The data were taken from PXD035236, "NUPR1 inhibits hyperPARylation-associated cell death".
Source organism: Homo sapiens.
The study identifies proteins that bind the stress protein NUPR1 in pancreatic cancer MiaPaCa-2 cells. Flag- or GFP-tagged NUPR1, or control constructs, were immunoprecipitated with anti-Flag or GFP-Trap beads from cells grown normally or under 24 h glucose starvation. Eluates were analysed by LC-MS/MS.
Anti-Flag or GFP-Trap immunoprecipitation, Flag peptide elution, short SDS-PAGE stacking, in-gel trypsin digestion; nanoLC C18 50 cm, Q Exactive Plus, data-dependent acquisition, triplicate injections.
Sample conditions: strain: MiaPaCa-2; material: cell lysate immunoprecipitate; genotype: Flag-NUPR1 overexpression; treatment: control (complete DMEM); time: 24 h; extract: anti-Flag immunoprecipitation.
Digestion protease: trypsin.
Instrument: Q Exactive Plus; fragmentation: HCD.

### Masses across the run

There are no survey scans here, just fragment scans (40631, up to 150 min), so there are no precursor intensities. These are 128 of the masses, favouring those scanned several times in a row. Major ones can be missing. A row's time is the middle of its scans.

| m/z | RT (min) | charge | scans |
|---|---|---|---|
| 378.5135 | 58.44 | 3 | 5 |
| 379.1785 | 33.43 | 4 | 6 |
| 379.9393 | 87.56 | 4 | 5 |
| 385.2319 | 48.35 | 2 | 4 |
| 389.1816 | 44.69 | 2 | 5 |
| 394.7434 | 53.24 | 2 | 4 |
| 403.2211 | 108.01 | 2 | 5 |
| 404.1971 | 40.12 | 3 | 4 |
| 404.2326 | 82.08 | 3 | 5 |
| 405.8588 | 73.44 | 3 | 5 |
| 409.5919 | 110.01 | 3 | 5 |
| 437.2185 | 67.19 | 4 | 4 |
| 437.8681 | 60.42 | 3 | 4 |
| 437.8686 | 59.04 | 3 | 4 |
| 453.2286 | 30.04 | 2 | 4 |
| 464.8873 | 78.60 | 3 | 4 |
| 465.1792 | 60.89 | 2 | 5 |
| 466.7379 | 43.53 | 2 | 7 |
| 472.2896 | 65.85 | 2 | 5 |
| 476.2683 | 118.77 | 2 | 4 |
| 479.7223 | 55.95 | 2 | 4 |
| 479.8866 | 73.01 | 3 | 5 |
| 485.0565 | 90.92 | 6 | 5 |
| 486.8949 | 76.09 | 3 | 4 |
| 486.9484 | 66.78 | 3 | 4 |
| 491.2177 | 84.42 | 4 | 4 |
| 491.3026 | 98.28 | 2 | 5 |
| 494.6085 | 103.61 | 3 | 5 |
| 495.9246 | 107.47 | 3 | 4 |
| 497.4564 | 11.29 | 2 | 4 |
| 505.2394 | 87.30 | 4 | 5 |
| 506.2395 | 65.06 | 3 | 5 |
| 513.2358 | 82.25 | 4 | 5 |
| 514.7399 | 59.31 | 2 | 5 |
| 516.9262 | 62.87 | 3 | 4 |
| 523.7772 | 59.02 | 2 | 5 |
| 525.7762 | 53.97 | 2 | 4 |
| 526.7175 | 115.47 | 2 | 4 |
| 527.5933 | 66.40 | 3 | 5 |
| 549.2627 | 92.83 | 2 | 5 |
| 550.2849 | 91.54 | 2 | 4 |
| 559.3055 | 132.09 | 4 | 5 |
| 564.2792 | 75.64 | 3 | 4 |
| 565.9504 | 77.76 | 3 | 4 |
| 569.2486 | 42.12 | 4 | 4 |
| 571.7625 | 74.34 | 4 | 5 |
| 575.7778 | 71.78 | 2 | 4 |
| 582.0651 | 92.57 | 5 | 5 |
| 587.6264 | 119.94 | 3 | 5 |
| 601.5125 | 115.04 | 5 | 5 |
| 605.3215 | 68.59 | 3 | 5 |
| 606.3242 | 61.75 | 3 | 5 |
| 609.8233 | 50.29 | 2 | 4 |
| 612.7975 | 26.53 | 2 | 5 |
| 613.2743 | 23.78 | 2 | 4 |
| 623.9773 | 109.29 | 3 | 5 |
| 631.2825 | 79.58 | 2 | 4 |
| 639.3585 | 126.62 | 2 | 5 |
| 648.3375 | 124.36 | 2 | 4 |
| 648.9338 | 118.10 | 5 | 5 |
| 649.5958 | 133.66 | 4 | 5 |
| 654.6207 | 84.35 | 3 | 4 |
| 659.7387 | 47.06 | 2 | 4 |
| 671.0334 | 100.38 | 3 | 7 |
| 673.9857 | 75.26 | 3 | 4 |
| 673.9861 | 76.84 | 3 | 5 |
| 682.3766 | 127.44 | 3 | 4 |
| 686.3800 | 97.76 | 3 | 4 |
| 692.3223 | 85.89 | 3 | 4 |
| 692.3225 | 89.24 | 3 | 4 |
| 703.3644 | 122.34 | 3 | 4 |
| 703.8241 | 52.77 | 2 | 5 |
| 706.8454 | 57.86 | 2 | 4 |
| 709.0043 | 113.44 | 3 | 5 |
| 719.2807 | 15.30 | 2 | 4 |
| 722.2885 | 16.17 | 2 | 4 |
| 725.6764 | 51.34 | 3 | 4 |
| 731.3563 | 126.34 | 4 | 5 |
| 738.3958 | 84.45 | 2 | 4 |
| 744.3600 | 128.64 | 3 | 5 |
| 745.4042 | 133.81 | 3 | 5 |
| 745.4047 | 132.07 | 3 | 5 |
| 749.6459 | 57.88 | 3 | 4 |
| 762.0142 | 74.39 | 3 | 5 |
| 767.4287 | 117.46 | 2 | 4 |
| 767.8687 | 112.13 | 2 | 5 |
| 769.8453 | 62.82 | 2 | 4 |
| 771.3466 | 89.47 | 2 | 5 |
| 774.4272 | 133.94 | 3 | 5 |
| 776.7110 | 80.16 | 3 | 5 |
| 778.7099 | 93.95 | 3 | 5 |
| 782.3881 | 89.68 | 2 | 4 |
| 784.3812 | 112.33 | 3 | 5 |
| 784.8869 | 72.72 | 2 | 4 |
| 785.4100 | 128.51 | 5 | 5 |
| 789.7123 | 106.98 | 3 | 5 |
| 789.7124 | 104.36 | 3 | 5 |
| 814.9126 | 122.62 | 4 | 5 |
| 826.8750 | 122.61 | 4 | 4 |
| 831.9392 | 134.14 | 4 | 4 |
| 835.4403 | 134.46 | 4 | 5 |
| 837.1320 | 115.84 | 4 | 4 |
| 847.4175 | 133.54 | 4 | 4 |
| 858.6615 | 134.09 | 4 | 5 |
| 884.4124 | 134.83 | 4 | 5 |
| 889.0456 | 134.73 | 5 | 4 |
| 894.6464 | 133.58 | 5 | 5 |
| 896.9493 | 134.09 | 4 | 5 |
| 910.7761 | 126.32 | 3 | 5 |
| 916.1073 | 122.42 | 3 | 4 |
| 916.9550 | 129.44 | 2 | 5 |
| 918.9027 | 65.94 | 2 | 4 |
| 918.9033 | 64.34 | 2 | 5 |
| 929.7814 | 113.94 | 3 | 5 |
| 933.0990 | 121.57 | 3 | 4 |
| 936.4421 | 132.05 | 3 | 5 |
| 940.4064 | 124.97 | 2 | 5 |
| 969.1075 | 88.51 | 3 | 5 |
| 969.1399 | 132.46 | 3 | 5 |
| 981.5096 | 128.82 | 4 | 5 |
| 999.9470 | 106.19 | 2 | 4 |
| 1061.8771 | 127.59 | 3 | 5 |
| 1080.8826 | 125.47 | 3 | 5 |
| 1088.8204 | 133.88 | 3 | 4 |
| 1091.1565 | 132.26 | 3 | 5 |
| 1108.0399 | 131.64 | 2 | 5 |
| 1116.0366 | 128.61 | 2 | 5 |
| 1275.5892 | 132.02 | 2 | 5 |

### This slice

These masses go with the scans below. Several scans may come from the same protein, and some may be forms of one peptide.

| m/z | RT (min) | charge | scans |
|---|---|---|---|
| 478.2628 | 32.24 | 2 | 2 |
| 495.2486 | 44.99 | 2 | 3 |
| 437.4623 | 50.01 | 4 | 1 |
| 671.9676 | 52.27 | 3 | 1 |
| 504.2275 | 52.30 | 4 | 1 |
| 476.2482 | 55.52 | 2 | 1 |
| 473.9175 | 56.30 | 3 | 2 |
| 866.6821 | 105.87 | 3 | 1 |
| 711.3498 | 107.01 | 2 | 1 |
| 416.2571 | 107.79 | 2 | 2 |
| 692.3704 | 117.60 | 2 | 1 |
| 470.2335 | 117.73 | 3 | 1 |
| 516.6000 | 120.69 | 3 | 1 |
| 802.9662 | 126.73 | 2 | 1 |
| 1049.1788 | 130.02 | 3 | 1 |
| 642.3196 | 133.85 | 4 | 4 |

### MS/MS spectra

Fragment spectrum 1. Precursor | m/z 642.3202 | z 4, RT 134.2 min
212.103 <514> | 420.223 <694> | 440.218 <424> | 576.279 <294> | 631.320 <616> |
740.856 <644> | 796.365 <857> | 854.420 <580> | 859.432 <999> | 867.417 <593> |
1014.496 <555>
Identified fragments: 867.417 = y7 | 1014.496 = y8 +F | 576.279 = y9++ +H | 740.856 = y12++ +ESI | 854.420 = y14++ +VQ | 420.223 = b3 +KYQ | 631.320 = b5 +PN | 859.432 = b7 +ID | 212.103 = int(PN)
Peptide: KYQPNIDVQESIHFLESEFSR
Estimated confidence: fairly confident, 90%
From: CD109 antigen (CD109, Q6YHK3)

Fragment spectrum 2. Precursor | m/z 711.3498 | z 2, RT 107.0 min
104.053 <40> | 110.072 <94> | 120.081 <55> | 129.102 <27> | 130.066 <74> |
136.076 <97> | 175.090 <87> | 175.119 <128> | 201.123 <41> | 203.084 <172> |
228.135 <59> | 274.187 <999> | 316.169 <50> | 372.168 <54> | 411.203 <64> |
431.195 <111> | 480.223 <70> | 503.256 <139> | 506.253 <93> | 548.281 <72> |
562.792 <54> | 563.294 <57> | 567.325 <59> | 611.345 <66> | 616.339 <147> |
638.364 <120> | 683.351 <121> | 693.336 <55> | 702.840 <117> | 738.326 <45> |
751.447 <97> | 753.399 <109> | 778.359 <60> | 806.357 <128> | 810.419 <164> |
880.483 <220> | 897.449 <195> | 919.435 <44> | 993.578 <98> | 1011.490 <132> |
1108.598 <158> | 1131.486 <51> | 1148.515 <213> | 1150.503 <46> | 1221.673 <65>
Identified fragments: 175.119 = y1 +R | 274.187 = y2 +V | 503.256 = y4 +ND | 616.339 = y5 +I | 753.399 = y6 +H | 810.419 = y7 +G | 897.449 = y8 +S | 1011.490 = y9 +N | 506.253 = y9++ | 562.792 = y10++ +L | 411.203 = b3 +(-17.03)-QWL | 806.357 = b7 | 919.435 = b8 +I | 1148.515 = b10 +ND | 1131.486 = b10-NH3 | 778.359 = a7 | 702.840 = parent-NH3++ | 228.135 = int(LN) | 480.223 = int(HIND) | 110.072 = immonium H | 563.294 = y10++ isotope
Peptide: (-17.03)-QWLNSGHINDVR
Estimated confidence: confident, 99%
From: Protein phosphatase 1 regulatory subunit 12A (PPP1R12A, O14974)

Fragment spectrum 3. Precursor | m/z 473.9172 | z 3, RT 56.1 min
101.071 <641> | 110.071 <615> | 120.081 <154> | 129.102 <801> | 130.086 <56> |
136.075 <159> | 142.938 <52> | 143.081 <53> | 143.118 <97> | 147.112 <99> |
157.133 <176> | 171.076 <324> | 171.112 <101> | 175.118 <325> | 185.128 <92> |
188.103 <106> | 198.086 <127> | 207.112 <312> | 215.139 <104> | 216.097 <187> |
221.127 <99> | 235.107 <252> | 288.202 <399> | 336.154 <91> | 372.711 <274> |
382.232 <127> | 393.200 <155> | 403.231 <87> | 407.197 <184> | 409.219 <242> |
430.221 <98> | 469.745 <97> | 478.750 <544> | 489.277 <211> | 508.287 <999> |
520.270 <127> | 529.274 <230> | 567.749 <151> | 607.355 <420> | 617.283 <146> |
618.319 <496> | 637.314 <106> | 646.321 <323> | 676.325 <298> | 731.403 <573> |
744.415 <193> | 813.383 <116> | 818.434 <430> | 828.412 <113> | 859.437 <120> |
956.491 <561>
Identified fragments: 175.118 = y1 +R | 409.219 = y3 +YA | 508.287 = y4 +V | 607.355 = y5 +V | 744.415 = y6 +H | 372.711 = y6++ | 859.437 = y7 +D | 430.221 = y7++ | 956.491 = y8 +P | 478.750 = y8++ | 529.274 = y9++ +T | 646.321 = y11++ +SF | 676.325 = b6 | 813.383 = b7 +H | 407.197 = b7++ | 469.745 = y8-H2O++ | 520.270 = y9-H2O++ | 637.314 = y11-H2O++ | 207.112 = int(SF-CO) | 235.107 = int(SF) | 336.154 = int(SFT) | 110.071 = immonium H | 120.081 = immonium F | 136.075 = immonium Y
Peptide: KSFTPDHVVYAR
Estimated confidence: confident, 99%
From: Caveolae-associated protein 1 (CAVIN1, Q6NZI2)

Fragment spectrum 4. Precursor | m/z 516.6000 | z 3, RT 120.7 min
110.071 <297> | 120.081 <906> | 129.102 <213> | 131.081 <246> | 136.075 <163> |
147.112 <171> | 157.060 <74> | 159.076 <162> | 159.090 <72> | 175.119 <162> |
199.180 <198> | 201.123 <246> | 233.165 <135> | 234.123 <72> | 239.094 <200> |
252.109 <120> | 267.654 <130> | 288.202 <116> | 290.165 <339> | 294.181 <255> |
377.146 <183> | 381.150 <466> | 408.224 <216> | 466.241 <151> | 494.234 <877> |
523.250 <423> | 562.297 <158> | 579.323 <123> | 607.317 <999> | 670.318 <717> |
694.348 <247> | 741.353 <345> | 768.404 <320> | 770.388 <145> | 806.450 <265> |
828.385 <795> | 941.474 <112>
Identified fragments: 147.112 = y1 +K | 294.181 = y2 +F | 408.224 = y3 +N | 523.250 = y4 +D | 670.318 = y5 +F | 741.353 = y6 +A | 828.385 = y7 +S | 941.474 = y8 +L | 252.109 = b3 +GGH | 381.150 = b4 +E | 494.234 = b5 +I | 607.317 = b6 +I | 129.102 = y1-H2O | 466.241 = a5 | 579.323 = a6 | 131.081 = int(SA-CO) | 159.076 = int(SA) | 201.123 = int(LS) | 377.146 = int(FDN) | 110.071 = immonium H | 120.081 = immonium F
Peptide: GGHEIILSAFDNFK
Estimated confidence: confident, 99%
From: Formin-like protein 2 (FMNL2, Q96PY5)

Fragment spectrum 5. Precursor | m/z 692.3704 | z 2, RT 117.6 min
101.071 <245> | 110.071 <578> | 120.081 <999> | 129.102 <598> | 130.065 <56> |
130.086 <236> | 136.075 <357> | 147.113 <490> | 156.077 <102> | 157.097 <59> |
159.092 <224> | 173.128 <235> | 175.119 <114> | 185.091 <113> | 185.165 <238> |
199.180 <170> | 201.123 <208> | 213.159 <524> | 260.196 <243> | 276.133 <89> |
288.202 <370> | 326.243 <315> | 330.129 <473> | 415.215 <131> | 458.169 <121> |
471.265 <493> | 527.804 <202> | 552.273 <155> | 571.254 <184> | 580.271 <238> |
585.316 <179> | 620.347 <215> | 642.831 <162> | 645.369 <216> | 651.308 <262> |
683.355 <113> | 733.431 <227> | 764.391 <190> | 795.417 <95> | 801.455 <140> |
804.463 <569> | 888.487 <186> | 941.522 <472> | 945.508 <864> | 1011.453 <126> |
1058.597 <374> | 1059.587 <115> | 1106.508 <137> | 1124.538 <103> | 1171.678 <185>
Identified fragments: 147.113 = y1 +K | 260.196 = y2 +L | 620.347 = y5 +C(+57.02)SL | 733.431 = y6 +I | 804.463 = y7 +A | 941.522 = y8 +H | 471.265 = y8++ | 527.804 = y9++ +I | 585.316 = y10++ +D | 642.831 = y11++ +D | 330.129 = b3 +VDD | 580.271 = b5 +IH | 651.308 = b6 +A | 764.391 = b7 +I | 1011.453 = b9 +C(+57.02)S | 1124.538 = b10 +L | 129.102 = y1-H2O | 130.086 = y1-NH3 | 552.273 = a5 | 173.128 = int(SL-CO) | 201.123 = int(SL) | 110.071 = immonium H
Peptide: VDDIHAIC(+57.02)SLLK
Estimated confidence: confident, 99%
From: Rac GTPase-activating protein 1 (RACGAP1, Q9H0H5)

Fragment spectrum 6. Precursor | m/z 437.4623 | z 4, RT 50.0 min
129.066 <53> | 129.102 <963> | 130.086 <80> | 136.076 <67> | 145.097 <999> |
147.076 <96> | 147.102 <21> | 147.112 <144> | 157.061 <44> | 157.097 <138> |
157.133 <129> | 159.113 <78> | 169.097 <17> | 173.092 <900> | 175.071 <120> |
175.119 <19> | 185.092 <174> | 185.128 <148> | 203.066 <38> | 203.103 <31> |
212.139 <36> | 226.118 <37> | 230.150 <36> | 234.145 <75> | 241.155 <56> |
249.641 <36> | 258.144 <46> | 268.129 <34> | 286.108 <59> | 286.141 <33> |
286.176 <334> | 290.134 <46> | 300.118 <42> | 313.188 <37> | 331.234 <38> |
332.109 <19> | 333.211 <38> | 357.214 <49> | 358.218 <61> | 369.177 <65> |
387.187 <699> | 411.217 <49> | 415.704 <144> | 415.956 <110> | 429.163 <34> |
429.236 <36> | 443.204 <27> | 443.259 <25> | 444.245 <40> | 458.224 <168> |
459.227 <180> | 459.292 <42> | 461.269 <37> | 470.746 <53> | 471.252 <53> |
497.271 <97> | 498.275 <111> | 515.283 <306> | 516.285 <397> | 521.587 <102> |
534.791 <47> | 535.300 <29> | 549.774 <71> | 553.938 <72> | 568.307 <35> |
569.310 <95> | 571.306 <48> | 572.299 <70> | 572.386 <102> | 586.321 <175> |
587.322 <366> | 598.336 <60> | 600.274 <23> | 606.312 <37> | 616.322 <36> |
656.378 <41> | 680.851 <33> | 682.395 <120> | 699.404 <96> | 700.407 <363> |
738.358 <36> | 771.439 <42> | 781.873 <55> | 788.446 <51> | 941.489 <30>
Identified fragments: 147.112 = y1 +K | 234.145 = y2 +S | 333.211 = y3 +V | 461.269 = y4 +Q | 598.336 = y5 +H | 470.746 = y8++ +DNL | 534.791 = y9++ +K | 616.322 = y10++ +Y | 411.217 = y10+++ | 680.851 = y11++ +E | 738.358 = y12++ +D | 781.873 = y13++ +S | 521.587 = y13+++ | 553.938 = y14+++ +P | 415.704 = y14++++ | 185.092 = b2 +SP | 129.102 = y1-H2O | 130.086 = y1-NH3 | 443.259 = y4-H2O | 444.245 = y4-NH3 | 157.097 = a2 | 136.076 = immonium Y | 415.956 = y14++++ isotope
Peptide: SPSDEYKDNLHQVSK
Estimated confidence: fairly confident, 90%
From: mRNA turnover protein 4 homolog (MRTO4, Q9UKD2)

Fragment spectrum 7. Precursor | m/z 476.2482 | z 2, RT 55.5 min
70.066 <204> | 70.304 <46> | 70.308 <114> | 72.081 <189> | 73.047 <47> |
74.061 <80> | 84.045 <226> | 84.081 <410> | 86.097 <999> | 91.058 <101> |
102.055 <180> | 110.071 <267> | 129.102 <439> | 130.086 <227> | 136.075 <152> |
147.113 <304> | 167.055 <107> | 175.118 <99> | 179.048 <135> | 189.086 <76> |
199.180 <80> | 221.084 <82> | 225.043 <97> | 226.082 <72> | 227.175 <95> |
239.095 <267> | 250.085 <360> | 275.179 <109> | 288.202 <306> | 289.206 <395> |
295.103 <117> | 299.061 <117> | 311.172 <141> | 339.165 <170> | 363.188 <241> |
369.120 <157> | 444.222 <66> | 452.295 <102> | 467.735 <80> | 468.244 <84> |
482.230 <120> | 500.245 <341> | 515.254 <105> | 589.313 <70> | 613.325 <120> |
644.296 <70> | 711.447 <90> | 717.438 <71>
Identified fragments: 147.113 = y1 +K | 363.188 = y3 +SE | 500.245 = y4 +H | 613.325 = y5 +L | 226.082 = b2 +(-17.03)-QN | 339.165 = b3 +L | 589.313 = b5 +LH | 129.102 = y1-H2O | 130.086 = y1-NH3 | 482.230 = y4-H2O | 84.045 = a1 | 311.172 = a3 | 467.735 = parent-NH3++ | 84.081 = immonium K-NH3 | 86.097 = immonium L/I | 102.055 = immonium E | 110.071 = immonium H
Peptide: (-17.03)-QNLLHSEK
Estimated confidence: confident, 99%
From: Protein phosphatase 1 regulatory subunit 12A (PPP1R12A, O14974)

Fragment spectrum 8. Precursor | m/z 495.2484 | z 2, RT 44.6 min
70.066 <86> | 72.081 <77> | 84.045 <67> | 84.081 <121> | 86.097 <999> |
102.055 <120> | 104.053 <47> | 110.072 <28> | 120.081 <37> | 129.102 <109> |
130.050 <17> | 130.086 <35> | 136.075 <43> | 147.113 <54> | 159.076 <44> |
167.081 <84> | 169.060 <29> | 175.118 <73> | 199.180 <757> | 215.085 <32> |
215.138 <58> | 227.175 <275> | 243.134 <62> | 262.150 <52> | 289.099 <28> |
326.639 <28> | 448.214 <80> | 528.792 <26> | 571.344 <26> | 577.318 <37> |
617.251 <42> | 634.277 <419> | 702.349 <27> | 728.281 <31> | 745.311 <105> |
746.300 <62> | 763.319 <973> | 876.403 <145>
Identified fragments: 175.118 = y1 +R | 634.277 = y5 | 763.319 = y6 +E | 876.403 = y7 +I | 227.175 = b2 +II | 617.251 = y5-NH3 | 745.311 = y6-H2O | 746.300 = y6-NH3 | 199.180 = a2 | 215.138 = int(IE-CO) | 243.134 = int(IE) | 84.045 = immonium E-H2O | 86.097 = immonium L/I | 102.055 = immonium E
Peptide: IIESDQER
Estimated confidence: confident, 98%
From: DnaJ homolog subfamily B member 7 (DNAJB7, Q7Z6W7)

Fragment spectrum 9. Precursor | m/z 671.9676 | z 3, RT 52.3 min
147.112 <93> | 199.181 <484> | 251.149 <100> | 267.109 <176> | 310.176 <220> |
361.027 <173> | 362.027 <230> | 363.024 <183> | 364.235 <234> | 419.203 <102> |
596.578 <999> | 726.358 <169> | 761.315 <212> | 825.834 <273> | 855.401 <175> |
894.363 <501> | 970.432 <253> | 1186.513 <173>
Identified fragments: 147.112 = y1 +K | 310.176 = y2 +Y | 726.358 = y5 +C(+57.02)KQ | 855.401 = y6 +E | 970.432 = y7 +D | 1186.513 = y9 +SE | 761.315 = y12++ +DGY | 825.834 = y13++ +E | 894.363 = y14++ +H | 596.578 = y14+++ | 364.235 = b3 +IIH | 419.203 = y6-H2O++ | 199.181 = a2 | 251.149 = int(IH) | 267.109 = int(HE)
Peptide: IIHEDGYSEDEC(+57.02)KQYK
Estimated confidence: confident, 99%
From: Guanine nucleotide-binding protein G(i) subunit alpha-3 (GNAI3, P08754)

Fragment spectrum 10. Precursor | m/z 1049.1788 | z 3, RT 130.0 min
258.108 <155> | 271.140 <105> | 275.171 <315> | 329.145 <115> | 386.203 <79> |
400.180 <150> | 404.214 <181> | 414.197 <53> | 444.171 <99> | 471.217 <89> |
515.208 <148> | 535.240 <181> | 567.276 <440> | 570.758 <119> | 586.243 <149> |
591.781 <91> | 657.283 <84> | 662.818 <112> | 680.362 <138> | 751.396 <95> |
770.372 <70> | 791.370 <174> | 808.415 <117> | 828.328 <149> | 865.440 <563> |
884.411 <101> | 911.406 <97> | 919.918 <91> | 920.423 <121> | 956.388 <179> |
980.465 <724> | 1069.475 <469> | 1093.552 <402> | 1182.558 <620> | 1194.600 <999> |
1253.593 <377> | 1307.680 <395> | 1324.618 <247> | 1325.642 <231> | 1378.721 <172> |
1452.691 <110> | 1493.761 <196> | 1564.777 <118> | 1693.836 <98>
Identified fragments: 275.171 = y3 +AGK | 404.214 = y4 +E | 567.276 = y5 +Y | 680.362 = y6 +I | 751.396 = y7 +A | 808.415 = y8 +G | 865.440 = y9 +G | 980.465 = y10 +D | 1093.552 = y11 +L | 1194.600 = y12 +T | 1307.680 = y13 +I | 1378.721 = y14 +A | 1493.761 = y15 +D | 1564.777 = y16 +A | 1693.836 = y17 +E | 828.328 = b8 | 956.388 = b9 +Q | 1069.475 = b10 +L | 535.240 = b10++ | 1182.558 = b11 +I | 591.781 = b11++ | 1253.593 = b12 +A | 1324.618 = b13 +A | 662.818 = b13++ | 1452.691 = b14 +Q | 791.370 = b15++ +E | 884.411 = b17++ +AD | 919.918 = b18++ +A | 386.203 = y4-H2O | 911.406 = b18-NH3++ | 258.108 = int(QE) | 271.140 = int(AAQ) | 329.145 = int(AQE) | 400.180 = int(AAQE) | 444.171 = int(QEAD) | 920.423 = b18++ isotope
Peptide: GTSADHC(+57.02)VQLIAAQEADAITLDGGAIYEAGK
Estimated confidence: confident, 99%
From: Melanotransferrin (MELTF, P08582)

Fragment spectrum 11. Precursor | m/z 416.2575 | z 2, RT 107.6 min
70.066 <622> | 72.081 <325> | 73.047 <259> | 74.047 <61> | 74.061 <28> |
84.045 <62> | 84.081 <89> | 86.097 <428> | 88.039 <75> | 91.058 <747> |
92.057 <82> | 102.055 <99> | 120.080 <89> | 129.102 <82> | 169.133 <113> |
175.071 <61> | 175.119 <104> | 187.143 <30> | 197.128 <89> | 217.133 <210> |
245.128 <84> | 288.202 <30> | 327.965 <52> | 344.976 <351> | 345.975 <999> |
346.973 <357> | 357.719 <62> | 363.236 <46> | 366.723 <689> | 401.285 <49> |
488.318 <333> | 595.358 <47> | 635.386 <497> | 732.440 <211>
Identified fragments: 175.119 = y1 +R | 288.202 = y2 +L | 401.285 = y3 +L | 488.318 = y4 +S | 635.386 = y5 +F | 732.440 = y6 +P | 366.723 = y6++ | 197.128 = b2 +VP | 357.719 = y6-H2O++ | 169.133 = a2 | 217.133 = int(PF-CO) | 245.128 = int(PF) | 70.066 = immonium P | 72.081 = immonium V | 86.097 = immonium L/I | 120.080 = immonium F
Peptide: VPFSLLR
Estimated confidence: confident, 99%
From: Heat shock protein beta-1 (HSPB1, P04792)

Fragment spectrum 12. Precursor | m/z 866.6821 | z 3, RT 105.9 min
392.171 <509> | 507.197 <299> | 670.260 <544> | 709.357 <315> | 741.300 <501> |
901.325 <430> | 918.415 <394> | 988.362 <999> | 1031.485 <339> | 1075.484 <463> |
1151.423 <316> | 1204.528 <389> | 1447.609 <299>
Identified fragments: 392.171 = y3 +GC(+57.02)R | 507.197 = y4 +D | 670.260 = y5 +Y | 741.300 = y6 +A | 901.325 = y7 +C(+57.02) | 988.362 = y8 +S | 1151.423 = y9 +Y | 918.415 = b8 | 1031.485 = b9 +I | 1447.609 = b13
Peptide: FLNHEGYGIGDDEYSC(+57.02)AYDGC(+57.02)R
Estimated confidence: fairly confident, 90%
From: RING finger and SPRY domain-containing protein 1 (RSPRY1, Q96DX4)

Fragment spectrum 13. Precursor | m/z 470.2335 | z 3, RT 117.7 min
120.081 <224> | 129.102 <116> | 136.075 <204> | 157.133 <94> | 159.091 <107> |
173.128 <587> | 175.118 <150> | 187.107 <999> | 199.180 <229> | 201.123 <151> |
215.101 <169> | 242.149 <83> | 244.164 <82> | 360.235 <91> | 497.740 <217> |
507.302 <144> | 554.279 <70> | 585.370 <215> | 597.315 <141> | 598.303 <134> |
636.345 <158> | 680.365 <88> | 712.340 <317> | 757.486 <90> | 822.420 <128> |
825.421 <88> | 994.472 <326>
Identified fragments: 175.118 = y1 +R | 360.235 = y3 +GK | 507.302 = y4 +F | 636.345 = y5 +E | 822.420 = y6 +W | 994.472 = y8 +GD | 497.740 = y8++ | 554.279 = y9++ +L | 215.101 = b2 +DV | 187.107 = a2 | 173.128 = int(SL-CO) | 201.123 = int(SL) | 120.081 = immonium F | 159.091 = immonium W
Peptide: DVSLGDWEFGKR
Estimated confidence: confident, 99%
From: 182 kDa tankyrase-1-binding protein (TNKS1BP1, Q9C0C2)

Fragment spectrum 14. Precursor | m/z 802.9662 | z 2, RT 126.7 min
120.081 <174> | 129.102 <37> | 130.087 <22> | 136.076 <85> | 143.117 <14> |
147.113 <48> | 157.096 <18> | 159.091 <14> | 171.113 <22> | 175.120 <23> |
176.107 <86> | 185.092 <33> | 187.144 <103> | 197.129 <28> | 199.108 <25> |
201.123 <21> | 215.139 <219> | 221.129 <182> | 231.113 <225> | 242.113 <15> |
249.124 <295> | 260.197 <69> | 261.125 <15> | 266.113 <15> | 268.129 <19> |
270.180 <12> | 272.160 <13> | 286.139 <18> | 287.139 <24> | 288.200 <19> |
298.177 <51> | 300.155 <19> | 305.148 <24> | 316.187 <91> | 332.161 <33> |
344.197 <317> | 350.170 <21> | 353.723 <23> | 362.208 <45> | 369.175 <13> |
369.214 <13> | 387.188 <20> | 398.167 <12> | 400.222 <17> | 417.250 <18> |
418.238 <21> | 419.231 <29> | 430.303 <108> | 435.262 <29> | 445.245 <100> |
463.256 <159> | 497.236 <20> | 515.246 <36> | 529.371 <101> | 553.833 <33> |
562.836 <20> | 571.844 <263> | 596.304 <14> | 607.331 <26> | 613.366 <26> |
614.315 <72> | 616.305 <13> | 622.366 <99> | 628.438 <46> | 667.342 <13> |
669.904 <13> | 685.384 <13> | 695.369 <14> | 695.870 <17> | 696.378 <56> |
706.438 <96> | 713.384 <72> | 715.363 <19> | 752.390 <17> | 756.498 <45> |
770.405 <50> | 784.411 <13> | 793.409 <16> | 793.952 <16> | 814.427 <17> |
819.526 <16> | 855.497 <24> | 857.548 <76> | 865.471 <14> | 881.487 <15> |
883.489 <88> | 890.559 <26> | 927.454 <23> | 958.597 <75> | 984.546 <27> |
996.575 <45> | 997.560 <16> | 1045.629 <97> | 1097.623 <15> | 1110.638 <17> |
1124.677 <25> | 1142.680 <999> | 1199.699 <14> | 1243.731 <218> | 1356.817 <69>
Identified fragments: 147.113 = y1 +K | 260.197 = y2 +L | 430.303 = y4 +GI | 529.371 = y5 +V | 628.438 = y6 +V | 756.498 = y7 +Q | 857.548 = y8 +T | 958.597 = y9 +T | 1045.629 = y10 +S | 1142.680 = y11 +P | 571.844 = y11++ | 1243.731 = y12 +T | 622.366 = y12++ | 1356.817 = y13 +I | 249.124 = b2 +FT | 362.208 = b3 +I | 463.256 = b4 +T | 129.102 = y1-H2O | 130.087 = y1-NH3 | 1124.677 = y11-H2O | 562.836 = y11-H2O++ | 613.366 = y12-H2O++ | 669.904 = y13-H2O++ | 231.113 = b2-H2O | 344.197 = b3-H2O | 445.245 = b4-H2O | 221.129 = a2 | 435.262 = a4 | 143.117 = int(GI-CO) | 157.096 = int(VG) | 171.113 = int(GI) | 185.092 = int(PS) | 187.144 = int(TI-CO) | 197.129 = int(TI-H2O) | 199.108 = int(TP) | 215.139 = int(TI) | 268.129 = int(TPS-H2O) | 270.180 = int(VGI) | 286.139 = int(TPS) | 298.177 = int(TIT-H2O) | 316.187 = int(TIT) | 387.188 = int(TPST) | 515.246 = int(PSTTQ) | 614.315 = int(PSTTQV) | 120.081 = immonium F
Peptide: FTITPSTTQVVGILK
Estimated confidence: confident, 99%
From: F-actin-capping protein subunit alpha-2 (CAPZA2, P47755)

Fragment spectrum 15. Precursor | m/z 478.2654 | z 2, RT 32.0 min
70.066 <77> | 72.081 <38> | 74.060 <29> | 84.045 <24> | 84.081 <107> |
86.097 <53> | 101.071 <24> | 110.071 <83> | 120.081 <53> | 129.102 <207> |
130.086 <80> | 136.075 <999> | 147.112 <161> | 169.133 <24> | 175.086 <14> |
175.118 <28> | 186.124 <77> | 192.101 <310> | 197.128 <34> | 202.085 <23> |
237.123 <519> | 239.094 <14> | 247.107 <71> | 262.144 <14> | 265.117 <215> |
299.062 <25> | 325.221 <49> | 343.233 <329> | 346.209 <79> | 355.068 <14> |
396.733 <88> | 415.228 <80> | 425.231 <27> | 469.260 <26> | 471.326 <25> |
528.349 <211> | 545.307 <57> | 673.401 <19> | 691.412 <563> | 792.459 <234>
Identified fragments: 147.112 = y1 +K | 343.233 = y3 +PV | 471.326 = y4 +K | 528.349 = y5 +G | 691.412 = y6 +Y | 346.209 = y6++ | 792.459 = y7 +T | 396.733 = y7++ | 265.117 = b2 +YT | 129.102 = y1-H2O | 130.086 = y1-NH3 | 325.221 = y3-H2O | 247.107 = b2-H2O | 237.123 = a2 | 469.260 = parent-H2O++ | 169.133 = int(PV-CO) | 186.124 = int(GK) | 197.128 = int(PV) | 70.066 = immonium P | 72.081 = immonium V | 74.060 = immonium T | 84.081 = immonium K-NH3 | 136.075 = immonium Y
Peptide: YTYGKPVK
Estimated confidence: confident, 99%
From: CD109 antigen (CD109, Q6YHK3)

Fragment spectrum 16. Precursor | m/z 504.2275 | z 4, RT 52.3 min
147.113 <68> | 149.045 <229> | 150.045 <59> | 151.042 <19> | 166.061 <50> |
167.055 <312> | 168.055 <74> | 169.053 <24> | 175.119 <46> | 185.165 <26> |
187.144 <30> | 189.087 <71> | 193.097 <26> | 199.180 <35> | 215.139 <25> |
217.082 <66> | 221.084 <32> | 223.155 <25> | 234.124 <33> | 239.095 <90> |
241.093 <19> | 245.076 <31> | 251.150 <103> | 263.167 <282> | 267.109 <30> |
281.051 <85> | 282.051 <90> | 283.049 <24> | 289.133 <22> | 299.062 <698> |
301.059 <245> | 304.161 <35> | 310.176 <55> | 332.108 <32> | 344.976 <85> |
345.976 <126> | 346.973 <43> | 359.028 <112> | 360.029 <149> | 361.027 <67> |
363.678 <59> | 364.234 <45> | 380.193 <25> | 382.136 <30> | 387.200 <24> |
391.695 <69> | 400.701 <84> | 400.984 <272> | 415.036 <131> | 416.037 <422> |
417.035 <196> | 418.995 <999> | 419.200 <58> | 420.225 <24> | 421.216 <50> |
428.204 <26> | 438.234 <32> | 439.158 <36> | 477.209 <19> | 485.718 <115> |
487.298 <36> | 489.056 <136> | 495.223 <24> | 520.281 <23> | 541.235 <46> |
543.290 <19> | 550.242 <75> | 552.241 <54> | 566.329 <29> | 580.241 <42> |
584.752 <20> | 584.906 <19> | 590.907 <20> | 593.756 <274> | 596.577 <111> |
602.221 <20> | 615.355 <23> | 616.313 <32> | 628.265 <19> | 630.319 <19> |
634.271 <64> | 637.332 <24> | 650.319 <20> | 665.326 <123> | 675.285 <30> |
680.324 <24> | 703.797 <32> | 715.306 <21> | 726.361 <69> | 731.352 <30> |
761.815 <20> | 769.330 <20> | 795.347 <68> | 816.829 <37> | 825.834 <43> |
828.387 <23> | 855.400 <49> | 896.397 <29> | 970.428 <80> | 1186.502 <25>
Same neutral mass as scan 9, at another charge and at about the same time. Recurring here: scan 9's y1, y2, y5, y6, y7, y9, y13++ and y14+++.
Identified fragments: 147.113 = y1 +K | 310.176 = y2 +Y | 438.234 = y3 +Q | 566.329 = y4 +K | 726.361 = y5 +C(+57.02) | 855.400 = y6 +E | 428.204 = y6++ | 970.428 = y7 +D | 485.718 = y7++ | 550.242 = y8++ +E | 1186.502 = y9 +S | 593.756 = y9++ | 675.285 = y10++ +Y | 703.797 = y11++ +G | 825.834 = y13++ +ED | 596.577 = y14+++ +H | 634.271 = y15+++ +I | 364.234 = b3 +IIH | 665.326 = b6 +EDG | 828.387 = b7 +Y | 420.225 = y3-H2O | 419.200 = y6-H2O++ | 477.209 = y7-NH3++ | 541.235 = y8-H2O++ | 584.752 = y9-H2O++ | 816.829 = y13-H2O++ | 199.180 = a2 | 637.332 = a6 | 332.108 = int(SED) | 380.193 = int(IHE) | 382.136 = int(HED) | 439.158 = int(HEDG)
Peptide: IIHEDGYSEDEC(+57.02)KQYK
Estimated confidence: confident, 99%
From: Guanine nucleotide-binding protein G(i) subunit alpha-3 (GNAI3, P08754)

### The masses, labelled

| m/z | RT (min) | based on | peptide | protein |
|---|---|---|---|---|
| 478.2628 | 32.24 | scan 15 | YTYGKPVK | CD109 |
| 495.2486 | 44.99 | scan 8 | IIESDQER | DNAJB7 |
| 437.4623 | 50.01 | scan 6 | SPSDEYKDNLHQVSK | MRTO4 |
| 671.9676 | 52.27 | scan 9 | IIHEDGYSEDEC(+57.02)KQYK | GNAI3 |
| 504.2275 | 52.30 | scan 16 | IIHEDGYSEDEC(+57.02)KQYK | GNAI3 |
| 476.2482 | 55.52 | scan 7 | (-17.03)-QNLLHSEK | PPP1R12A |
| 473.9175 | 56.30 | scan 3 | KSFTPDHVVYAR | CAVIN1 |
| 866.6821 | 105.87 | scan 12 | FLNHEGYGIGDDEYSC(+57.02)AYDGC(+57.02)R | RSPRY1 |
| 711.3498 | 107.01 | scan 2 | (-17.03)-QWLNSGHINDVR | PPP1R12A |
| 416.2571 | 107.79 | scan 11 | VPFSLLR | HSPB1 |
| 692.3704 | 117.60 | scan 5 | VDDIHAIC(+57.02)SLLK | RACGAP1 |
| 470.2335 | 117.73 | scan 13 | DVSLGDWEFGKR | TNKS1BP1 |
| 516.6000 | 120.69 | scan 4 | GGHEIILSAFDNFK | FMNL2 |
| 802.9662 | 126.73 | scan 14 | FTITPSTTQVVGILK | CAPZA2 |
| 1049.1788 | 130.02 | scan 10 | GTSADHC(+57.02)VQLIAAQEADAITLDGGAIYEAGK | MELTF |
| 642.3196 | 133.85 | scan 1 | KYQPNIDVQESIHFLESEFSR | CD109 |

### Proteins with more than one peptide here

- Scans 1 and 15: 2 peptides of CD109 antigen (CD109, Q6YHK3). These scans cover residues 254-261 and 1061-1081 of its 1445 residues.
- Scans 2 and 7: 2 peptides of Protein phosphatase 1 regulatory subunit 12A (PPP1R12A, O14974). These scans cover residues 183-194 and 287-294 of its 1030 residues.